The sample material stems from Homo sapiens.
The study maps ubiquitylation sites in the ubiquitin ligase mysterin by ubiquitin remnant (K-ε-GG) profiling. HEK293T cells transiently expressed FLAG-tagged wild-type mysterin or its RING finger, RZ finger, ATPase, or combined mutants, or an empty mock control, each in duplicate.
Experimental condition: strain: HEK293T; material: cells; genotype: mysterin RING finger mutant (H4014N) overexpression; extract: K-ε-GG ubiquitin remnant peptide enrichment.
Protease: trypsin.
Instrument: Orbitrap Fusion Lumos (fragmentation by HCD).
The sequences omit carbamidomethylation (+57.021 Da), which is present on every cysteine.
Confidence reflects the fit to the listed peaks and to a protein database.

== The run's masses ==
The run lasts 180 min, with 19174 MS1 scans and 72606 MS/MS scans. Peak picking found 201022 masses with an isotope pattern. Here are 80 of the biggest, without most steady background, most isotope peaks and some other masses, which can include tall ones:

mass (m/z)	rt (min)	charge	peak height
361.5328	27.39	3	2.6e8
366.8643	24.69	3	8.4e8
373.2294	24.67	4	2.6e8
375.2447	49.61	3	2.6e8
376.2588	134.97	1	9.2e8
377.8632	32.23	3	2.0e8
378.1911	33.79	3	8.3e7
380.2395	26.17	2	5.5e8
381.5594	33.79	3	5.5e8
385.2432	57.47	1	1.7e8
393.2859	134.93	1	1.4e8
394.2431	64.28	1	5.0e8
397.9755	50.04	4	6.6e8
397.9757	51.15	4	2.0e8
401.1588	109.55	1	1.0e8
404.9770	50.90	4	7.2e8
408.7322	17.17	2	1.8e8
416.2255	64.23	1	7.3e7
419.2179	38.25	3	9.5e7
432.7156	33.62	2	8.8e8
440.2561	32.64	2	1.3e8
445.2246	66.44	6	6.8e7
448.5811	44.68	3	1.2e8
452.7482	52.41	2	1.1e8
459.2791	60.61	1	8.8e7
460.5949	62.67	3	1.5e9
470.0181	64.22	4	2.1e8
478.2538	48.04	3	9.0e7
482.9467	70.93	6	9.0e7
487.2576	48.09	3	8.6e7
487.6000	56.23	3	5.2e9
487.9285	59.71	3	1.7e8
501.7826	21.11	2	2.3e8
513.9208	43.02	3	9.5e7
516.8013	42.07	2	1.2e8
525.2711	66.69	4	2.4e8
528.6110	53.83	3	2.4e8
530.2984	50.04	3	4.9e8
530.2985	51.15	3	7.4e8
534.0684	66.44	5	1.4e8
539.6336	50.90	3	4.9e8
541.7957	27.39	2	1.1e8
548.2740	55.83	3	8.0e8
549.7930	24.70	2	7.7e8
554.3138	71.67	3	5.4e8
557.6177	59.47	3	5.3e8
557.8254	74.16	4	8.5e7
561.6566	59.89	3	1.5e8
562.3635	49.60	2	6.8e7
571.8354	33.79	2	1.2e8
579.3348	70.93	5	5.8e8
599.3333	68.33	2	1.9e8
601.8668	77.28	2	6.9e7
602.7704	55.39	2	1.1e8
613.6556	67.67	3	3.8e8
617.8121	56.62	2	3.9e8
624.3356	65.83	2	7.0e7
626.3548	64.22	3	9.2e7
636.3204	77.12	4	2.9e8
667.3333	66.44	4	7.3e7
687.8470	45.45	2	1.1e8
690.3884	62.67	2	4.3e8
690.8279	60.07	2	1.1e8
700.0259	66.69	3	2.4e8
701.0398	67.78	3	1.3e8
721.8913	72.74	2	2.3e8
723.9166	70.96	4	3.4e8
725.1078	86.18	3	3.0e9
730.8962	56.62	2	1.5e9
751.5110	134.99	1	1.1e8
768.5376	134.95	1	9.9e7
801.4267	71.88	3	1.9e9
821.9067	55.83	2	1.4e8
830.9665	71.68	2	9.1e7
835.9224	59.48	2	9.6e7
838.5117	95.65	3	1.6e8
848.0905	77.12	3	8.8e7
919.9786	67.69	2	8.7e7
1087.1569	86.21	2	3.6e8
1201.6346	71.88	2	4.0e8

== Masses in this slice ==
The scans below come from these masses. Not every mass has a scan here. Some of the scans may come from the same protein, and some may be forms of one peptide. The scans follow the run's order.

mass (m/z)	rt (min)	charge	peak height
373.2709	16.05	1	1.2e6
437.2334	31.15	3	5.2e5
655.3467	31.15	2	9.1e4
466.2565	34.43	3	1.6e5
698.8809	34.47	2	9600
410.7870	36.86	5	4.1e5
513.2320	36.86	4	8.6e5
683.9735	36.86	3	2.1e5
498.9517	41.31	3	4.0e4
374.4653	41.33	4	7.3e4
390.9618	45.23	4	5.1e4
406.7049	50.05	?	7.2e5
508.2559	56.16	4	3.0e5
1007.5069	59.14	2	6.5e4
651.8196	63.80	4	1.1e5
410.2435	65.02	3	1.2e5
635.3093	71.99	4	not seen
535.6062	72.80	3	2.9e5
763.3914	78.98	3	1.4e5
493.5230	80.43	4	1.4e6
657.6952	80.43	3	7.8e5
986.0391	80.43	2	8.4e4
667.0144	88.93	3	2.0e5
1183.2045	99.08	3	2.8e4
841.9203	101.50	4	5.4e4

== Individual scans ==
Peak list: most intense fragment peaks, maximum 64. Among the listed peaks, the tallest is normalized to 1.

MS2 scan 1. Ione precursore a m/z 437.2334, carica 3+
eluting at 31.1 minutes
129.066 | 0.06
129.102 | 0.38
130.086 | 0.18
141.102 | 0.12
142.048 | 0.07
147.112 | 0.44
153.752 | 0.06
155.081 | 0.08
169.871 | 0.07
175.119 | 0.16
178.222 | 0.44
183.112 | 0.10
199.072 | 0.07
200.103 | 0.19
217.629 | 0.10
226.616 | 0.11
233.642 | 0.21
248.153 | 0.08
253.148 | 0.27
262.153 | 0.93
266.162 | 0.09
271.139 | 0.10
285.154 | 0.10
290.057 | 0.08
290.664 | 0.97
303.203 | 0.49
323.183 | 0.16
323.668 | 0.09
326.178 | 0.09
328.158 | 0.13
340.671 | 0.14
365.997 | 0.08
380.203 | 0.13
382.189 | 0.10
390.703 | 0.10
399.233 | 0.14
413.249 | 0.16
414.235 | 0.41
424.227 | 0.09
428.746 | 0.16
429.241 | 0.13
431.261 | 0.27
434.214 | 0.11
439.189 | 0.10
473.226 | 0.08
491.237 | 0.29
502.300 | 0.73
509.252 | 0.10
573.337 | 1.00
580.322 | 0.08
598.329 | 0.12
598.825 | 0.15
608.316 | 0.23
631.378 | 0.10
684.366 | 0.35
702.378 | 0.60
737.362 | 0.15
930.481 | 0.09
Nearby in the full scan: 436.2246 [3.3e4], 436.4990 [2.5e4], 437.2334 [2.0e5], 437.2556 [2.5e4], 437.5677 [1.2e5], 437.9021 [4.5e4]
First choice: HK(+114.04)EVEAAQGVK
Match confidence: 0.99
Protein: Eukaryotic translation initiation factor 5B (EIF5B, O60841)
Assignments: 129.102 y1-18, 130.086 y1-17, 147.112 y1, 200.103 internal AQ, 271.139 internal AAQ, 285.154 internal QGV, 303.203 y3, 380.203 b2, 413.249 y4-18, 414.235 y4-17, 431.261 y4, 491.237 b3-18, 502.300 y5, 509.252 b3, 573.337 y6, 580.322 a4, 608.316 b4, 684.366 y7-18, 702.378 y7, 737.362 b5, 930.481 y9

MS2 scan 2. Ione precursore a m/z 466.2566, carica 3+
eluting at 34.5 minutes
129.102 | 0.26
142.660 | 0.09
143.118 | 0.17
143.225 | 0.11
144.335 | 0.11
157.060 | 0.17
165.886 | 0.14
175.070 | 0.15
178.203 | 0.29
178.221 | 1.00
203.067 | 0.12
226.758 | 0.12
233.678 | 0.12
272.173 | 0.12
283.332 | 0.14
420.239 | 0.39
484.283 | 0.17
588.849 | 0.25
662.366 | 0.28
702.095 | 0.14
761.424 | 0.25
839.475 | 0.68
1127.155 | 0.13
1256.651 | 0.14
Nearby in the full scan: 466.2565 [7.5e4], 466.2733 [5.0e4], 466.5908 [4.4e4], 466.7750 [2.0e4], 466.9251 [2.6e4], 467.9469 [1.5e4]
First choice: SDQVKPEK(+114.04)VPR
Match confidence: 0.90
Protein: E3 ubiquitin-protein ligase Praja-1 (PJA1, Q8NG27)
Assignments: 175.070 a2, 203.067 b2, 272.173 y2, 420.239 y6^2, 484.283 y7^2, 588.849 y9-18^2, 839.475 y6

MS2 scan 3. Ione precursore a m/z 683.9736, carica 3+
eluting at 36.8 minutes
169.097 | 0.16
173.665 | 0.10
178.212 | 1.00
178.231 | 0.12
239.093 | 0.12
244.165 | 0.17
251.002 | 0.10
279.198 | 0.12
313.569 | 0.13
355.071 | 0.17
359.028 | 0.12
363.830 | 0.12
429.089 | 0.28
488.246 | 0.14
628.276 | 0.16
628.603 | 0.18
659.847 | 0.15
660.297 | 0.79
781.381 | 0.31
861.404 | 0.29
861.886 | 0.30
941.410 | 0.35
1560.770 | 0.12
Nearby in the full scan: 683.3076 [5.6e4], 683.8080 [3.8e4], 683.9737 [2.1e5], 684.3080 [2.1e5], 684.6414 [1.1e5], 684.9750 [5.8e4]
First choice: APCCGADVK(+114.04)AHHEVCPK
Match confidence: 0.90
Protein: TNF receptor-associated factor 2 (TRAF2, Q12933)
Assignments: 169.097 b2, 244.165 y2, 660.297 y16^3, 781.381 y13^2, 861.404 y14^2, 941.410 y15^2

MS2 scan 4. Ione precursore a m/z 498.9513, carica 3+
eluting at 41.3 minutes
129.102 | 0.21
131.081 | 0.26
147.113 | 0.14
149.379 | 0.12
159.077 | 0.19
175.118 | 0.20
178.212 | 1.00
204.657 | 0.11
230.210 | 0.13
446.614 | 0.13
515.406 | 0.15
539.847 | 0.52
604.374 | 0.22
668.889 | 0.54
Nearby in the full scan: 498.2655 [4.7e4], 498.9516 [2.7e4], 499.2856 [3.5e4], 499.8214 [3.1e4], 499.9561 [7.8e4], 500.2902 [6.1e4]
First choice: SAEEPVVRPK(+114.04)IR
Match confidence: 0.90
Protein: E3 ubiquitin-protein ligase Praja-1 (PJA1, Q8NG27)
Assignments: 131.081 a2, 159.077 b2, 175.118 y1, 539.847 y8^2, 604.374 y9^2, 668.889 y10^2

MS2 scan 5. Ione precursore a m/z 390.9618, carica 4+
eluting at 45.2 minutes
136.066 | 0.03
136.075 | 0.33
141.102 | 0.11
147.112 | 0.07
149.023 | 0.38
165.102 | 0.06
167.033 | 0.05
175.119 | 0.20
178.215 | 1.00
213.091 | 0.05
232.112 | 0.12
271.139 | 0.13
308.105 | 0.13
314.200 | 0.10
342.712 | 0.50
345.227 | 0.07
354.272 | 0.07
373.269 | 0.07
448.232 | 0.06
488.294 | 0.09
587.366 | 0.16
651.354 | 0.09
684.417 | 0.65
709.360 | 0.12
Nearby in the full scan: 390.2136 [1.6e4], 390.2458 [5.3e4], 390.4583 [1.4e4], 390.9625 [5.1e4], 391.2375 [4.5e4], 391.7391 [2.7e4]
First choice: not identified

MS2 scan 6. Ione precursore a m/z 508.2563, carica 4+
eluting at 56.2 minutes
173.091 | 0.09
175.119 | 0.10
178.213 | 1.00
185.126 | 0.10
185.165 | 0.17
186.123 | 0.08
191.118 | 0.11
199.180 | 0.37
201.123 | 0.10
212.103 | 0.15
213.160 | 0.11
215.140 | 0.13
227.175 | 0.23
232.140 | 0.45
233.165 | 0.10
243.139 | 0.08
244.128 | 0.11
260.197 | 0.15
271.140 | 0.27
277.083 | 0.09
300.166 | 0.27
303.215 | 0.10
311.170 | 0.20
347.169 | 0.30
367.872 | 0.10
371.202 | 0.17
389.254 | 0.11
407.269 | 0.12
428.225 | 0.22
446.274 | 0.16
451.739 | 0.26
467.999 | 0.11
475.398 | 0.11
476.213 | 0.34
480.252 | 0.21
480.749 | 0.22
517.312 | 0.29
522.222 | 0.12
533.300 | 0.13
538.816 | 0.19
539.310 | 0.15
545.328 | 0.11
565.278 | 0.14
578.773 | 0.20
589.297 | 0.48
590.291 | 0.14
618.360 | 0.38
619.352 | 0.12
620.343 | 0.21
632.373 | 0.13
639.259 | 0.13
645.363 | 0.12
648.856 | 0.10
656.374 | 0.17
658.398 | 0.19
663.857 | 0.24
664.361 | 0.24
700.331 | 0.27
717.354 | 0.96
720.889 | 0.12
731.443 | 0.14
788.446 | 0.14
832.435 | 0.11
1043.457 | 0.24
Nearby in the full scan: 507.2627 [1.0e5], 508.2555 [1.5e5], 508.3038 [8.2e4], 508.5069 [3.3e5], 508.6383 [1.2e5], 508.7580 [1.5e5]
First choice: M(+15.99)EAK(+114.04)NSYVRDDAIFIK
Match confidence: 0.90
Protein: TNF receptor-associated factor 2 (TRAF2, Q12933)
Assignments: 260.197 y2, 277.083 b2, 389.254 y3-18, 407.269 y3, 538.816 y9^2, 620.343 y10^2, 663.857 y11^2, 664.361 y11^2 M+1, 720.889 y12^2

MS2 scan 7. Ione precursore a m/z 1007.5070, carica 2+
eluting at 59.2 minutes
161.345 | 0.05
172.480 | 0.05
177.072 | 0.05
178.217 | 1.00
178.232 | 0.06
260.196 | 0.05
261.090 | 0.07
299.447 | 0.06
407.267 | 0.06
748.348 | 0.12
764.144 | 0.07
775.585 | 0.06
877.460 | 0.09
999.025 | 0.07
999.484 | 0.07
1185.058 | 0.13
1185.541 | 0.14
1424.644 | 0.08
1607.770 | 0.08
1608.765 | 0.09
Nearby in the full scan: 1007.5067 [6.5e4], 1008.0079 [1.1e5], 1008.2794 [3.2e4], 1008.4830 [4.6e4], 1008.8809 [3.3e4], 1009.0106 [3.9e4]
Relative to scan 6, this peptide measures about 16.00 Da lighter. Recurring here: scan 6's y2 and y3. Shifted by that mass: scan 6's b2 to 261.090.
First choice: MEAK(+114.04)NSYVRDDAIFIK
Match confidence: 0.60
Other candidates: another sequence or form, 0.40
Protein: TNF receptor-associated factor 2 (TRAF2, Q12933), if the peptide is right
Assignments: 260.196 y2, 261.090 b2, 407.267 y3, 877.460 y14^2, 1607.770 b13, 1608.765 b13 M+1

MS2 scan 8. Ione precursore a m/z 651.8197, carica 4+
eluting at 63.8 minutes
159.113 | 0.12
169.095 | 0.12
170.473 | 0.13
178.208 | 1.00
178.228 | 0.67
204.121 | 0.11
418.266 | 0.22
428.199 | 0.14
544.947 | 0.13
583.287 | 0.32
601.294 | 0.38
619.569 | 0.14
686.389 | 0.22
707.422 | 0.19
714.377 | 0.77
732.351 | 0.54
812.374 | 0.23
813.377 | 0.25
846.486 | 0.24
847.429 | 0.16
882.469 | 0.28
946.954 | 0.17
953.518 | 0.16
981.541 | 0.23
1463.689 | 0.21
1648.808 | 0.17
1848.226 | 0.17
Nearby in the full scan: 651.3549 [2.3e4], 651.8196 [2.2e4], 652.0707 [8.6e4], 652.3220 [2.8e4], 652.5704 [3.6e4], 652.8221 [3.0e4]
First choice: REVESLPAVCPSDGCTWK(+114.04)GTLK
Match confidence: 0.90
Protein: TNF receptor-associated factor 2 (TRAF2, Q12933)
Assignments: 418.266 y4, 428.199 internal PAVC, 583.287 b5-18, 601.294 b5, 714.377 b6, 732.351 y12^2, 812.374 y13^2, 846.486 y6, 882.469 b8, 981.541 b9, 1463.689 y12

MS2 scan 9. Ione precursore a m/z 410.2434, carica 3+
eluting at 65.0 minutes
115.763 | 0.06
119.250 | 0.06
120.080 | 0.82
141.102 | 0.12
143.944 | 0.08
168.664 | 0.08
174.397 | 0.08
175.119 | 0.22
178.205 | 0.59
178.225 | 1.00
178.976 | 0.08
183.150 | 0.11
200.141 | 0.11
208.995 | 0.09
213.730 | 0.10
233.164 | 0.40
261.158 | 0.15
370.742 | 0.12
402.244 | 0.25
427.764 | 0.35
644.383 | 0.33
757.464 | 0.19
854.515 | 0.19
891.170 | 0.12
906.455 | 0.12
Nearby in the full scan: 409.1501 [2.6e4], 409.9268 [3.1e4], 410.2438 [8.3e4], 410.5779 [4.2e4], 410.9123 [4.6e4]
First choice: FINPLK(+114.04)NLR
Match confidence: 0.99
Protein: Small subunit processome component 20 homolog (UTP20, O75691)
Assignments: 120.080 imm F, 175.119 y1, 233.164 a2, 261.158 b2, 402.244 y3, 427.764 y6^2, 644.383 y4, 757.464 y5, 854.515 y6

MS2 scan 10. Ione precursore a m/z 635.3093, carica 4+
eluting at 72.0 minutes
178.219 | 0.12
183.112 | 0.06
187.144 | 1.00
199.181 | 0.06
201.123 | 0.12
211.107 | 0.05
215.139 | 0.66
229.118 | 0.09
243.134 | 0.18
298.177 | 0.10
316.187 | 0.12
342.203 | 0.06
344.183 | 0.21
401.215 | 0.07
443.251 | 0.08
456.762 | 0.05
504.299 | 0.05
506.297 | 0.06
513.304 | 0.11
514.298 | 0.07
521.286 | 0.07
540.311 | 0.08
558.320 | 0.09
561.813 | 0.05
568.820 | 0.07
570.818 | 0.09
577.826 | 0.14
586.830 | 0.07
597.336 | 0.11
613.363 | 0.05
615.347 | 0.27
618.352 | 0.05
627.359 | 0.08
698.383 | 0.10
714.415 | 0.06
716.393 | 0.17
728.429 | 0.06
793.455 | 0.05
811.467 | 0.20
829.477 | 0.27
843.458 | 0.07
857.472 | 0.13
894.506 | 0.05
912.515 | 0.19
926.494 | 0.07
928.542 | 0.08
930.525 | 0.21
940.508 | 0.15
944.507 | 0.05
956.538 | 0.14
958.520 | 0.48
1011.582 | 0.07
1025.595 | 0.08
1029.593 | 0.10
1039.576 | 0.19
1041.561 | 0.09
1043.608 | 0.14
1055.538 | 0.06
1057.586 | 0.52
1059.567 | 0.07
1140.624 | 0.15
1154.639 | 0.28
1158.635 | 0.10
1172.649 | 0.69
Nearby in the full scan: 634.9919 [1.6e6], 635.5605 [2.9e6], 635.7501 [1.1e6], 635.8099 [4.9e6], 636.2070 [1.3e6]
First choice: no confident match

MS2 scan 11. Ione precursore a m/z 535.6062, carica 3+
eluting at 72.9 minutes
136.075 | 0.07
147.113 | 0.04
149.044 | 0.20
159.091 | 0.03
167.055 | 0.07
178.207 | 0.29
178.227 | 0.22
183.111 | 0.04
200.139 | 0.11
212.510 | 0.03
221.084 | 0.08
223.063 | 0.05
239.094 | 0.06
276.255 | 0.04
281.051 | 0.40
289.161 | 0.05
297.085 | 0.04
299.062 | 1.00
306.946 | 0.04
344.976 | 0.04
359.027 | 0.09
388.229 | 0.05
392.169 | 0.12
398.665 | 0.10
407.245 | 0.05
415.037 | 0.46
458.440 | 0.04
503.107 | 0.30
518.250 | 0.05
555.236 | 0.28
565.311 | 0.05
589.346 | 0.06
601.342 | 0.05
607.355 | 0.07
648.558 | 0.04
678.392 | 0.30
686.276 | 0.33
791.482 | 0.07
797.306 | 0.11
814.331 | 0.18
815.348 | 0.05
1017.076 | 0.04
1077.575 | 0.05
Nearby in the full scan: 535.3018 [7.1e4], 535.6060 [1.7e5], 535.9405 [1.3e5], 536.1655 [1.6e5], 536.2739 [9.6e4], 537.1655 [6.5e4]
First choice: GHVLSLALQMYGCR
Match confidence: 0.99
Protein: Pumilio homolog 1 (PUM1, Q14671)
Assignments: 136.075 imm Y, 392.169 y3, 407.245 b4, 555.236 y4, 589.346 b6-18, 607.355 b6, 678.392 b7, 686.276 y5, 791.482 b8, 797.306 y6-17, 814.331 y6

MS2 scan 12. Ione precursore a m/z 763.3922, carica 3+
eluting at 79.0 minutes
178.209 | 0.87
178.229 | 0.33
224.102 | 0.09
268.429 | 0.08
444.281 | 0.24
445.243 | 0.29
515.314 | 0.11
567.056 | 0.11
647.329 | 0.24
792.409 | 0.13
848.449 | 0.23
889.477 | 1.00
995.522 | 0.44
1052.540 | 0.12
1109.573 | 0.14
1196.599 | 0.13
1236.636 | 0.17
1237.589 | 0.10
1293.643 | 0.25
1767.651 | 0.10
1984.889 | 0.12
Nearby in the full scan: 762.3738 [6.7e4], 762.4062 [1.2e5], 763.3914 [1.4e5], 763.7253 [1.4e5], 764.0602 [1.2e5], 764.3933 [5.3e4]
First choice: YK(+114.04)LSLEFPSGYPYNAPTVK
Match confidence: 0.99
Protein: Ubiquitin-conjugating enzyme E2 C (UBE2C, O00762)
Assignments: 444.281 y4, 445.243 y8^2, 515.314 y5, 647.329 y12^2, 792.409 y7, 848.449 b6, 889.477 y8, 995.522 b7, 1052.540 y9, 1109.573 y10, 1196.599 y11, 1236.636 b10, 1293.643 y12

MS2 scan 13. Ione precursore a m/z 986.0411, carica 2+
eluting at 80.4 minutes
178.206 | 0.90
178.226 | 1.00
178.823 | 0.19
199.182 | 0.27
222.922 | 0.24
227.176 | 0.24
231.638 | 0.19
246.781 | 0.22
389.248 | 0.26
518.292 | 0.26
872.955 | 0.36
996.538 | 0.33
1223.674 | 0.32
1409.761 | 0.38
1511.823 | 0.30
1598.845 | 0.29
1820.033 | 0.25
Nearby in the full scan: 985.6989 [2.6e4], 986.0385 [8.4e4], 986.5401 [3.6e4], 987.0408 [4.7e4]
First choice: ILFSTWNLDHIIEK(+114.04)K
Match confidence: 0.85
Other candidates: another sequence or form, 0.15
Protein: DNA fragmentation factor subunit beta (DFFB, O76075)
Assignments: 199.182 a2, 227.176 b2, 389.248 y2, 518.292 y3, 872.955 y13^2, 996.538 y7, 1223.674 y9, 1409.761 y10

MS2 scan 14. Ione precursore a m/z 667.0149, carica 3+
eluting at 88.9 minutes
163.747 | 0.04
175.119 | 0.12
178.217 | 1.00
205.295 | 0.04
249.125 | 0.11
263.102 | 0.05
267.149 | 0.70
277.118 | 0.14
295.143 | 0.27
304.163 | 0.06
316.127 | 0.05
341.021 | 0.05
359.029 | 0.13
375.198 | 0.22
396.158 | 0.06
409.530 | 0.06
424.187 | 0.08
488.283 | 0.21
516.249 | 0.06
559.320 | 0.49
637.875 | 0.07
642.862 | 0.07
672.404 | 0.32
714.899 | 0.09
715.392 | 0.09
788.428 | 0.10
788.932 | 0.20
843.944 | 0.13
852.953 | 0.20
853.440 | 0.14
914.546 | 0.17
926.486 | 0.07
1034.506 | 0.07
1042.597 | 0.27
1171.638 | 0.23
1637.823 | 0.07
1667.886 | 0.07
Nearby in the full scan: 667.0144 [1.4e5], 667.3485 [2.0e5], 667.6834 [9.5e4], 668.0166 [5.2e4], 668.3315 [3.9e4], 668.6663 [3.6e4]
First choice: FFEFGSLEQK(+114.04)LALAER
Match confidence: 0.99
Protein: Pumilio homolog 1 (PUM1, Q14671)
Assignments: 175.119 y1, 249.125 internal FE-28, 267.149 a2, 277.118 internal FE, 295.143 b2, 304.163 y2, 375.198 y3, 424.187 b3, 488.283 y4, 559.320 y5, 642.862 y10^2, 672.404 y6, 714.899 y12^2, 788.428 y13^2, 843.944 y14-18^2, 852.953 y14^2, 914.546 y7, 926.486 y15^2, 1042.597 y8, 1171.638 y9

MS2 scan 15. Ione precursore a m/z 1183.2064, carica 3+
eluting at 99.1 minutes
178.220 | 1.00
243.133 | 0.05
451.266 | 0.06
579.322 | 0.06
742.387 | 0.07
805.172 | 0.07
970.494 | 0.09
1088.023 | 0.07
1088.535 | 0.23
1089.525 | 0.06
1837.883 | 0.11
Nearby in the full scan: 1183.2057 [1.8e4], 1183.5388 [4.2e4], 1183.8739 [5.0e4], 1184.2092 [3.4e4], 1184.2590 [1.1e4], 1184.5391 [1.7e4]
First choice: IEDIDNEDWENPQLCSDYVK(+114.04)DIYQYLR
Match confidence: 0.60
Other candidates: another sequence or form, 0.40
Protein: G2/mitotic-specific cyclin-B2 (CCNB2, O95067), if the peptide is right
Assignments: 243.133 b2, 451.266 y3, 579.322 y4, 742.387 y5, 970.494 y7, 1088.023 y16^2

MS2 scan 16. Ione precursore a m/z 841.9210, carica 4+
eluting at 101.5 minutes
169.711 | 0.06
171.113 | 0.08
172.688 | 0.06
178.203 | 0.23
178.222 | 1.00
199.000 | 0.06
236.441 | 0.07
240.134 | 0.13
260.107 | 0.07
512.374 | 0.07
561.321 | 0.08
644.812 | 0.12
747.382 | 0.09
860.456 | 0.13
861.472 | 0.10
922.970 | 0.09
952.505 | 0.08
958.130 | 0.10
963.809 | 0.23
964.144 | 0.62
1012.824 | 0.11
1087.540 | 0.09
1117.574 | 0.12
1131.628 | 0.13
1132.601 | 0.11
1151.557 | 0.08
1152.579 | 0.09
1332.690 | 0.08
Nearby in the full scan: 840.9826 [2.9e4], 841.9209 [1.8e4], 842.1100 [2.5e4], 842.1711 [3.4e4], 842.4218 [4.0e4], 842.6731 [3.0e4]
First choice: GISAFPESDNLFK(+114.04)WVGTIHGAAGTVYEDLR
Match confidence: 0.60
Other candidates: another sequence or form, 0.40
Protein: Ubiquitin-conjugating enzyme E2 C (UBE2C, O00762), if the peptide is right
Assignments: 171.113 b2, 240.134 b3-18, 644.812 y12^2, 922.970 y17^2, 963.809 y25^3, 964.144 y25^3 M+1, 1012.824 y26^3, 1117.574 y19^2, 1151.557 y11

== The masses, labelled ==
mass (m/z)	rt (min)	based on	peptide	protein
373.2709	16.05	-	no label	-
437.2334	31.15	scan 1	HK(+114.04)EVEAAQGVK	EIF5B
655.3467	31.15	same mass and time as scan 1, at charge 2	HK(+114.04)EVEAAQGVK	EIF5B
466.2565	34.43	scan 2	SDQVKPEK(+114.04)VPR	PJA1
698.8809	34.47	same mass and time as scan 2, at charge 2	SDQVKPEK(+114.04)VPR	PJA1
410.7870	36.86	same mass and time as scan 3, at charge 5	APCCGADVK(+114.04)AHHEVCPK	TRAF2
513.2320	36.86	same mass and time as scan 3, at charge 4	APCCGADVK(+114.04)AHHEVCPK	TRAF2
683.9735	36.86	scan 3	APCCGADVK(+114.04)AHHEVCPK	TRAF2
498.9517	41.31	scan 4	SAEEPVVRPK(+114.04)IR	PJA1
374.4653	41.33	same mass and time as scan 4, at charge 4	SAEEPVVRPK(+114.04)IR	PJA1
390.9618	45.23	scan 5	no label	-
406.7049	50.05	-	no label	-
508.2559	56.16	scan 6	M(+15.99)EAK(+114.04)NSYVRDDAIFIK	TRAF2
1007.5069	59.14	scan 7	MEAK(+114.04)NSYVRDDAIFIK (uncertain)	TRAF2, if the peptide is right
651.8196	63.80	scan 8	REVESLPAVCPSDGCTWK(+114.04)GTLK	TRAF2
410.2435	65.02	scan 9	FINPLK(+114.04)NLR	UTP20
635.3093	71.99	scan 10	no label	-
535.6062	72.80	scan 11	GHVLSLALQMYGCR	PUM1
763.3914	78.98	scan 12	YK(+114.04)LSLEFPSGYPYNAPTVK	UBE2C
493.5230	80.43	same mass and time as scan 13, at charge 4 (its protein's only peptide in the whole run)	ILFSTWNLDHIIEK(+114.04)K	DFFB (rests on one peptide)
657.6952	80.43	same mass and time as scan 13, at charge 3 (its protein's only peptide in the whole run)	ILFSTWNLDHIIEK(+114.04)K	DFFB (rests on one peptide)
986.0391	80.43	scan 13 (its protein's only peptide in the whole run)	ILFSTWNLDHIIEK(+114.04)K	DFFB (rests on one peptide)
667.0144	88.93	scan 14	FFEFGSLEQK(+114.04)LALAER	PUM1
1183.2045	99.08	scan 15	IEDIDNEDWENPQLCSDYVK(+114.04)DIYQYLR (uncertain)	CCNB2, if the peptide is right
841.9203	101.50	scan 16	GISAFPESDNLFK(+114.04)WVGTIHGAAGTVYEDLR (uncertain)	UBE2C, if the peptide is right

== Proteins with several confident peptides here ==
- Scans 2 and 4: 2 peptides of E3 ubiquitin-protein ligase Praja-1 (PJA1, Q8NG27). These scans cover residues 250-261 and 330-340 of its 643 residues.
- Scans 3, 6 and 8: 3 peptides of TNF receptor-associated factor 2 (TRAF2, Q12933). These scans cover residues 98-119, 168-184 and 478-493 of its 501 residues. Scan 7 may belong here too.
- Scans 11 and 14: 2 peptides of Pumilio homolog 1 (PUM1, Q14671). These scans cover residues 905-920 and 923-936 of its 1186 residues.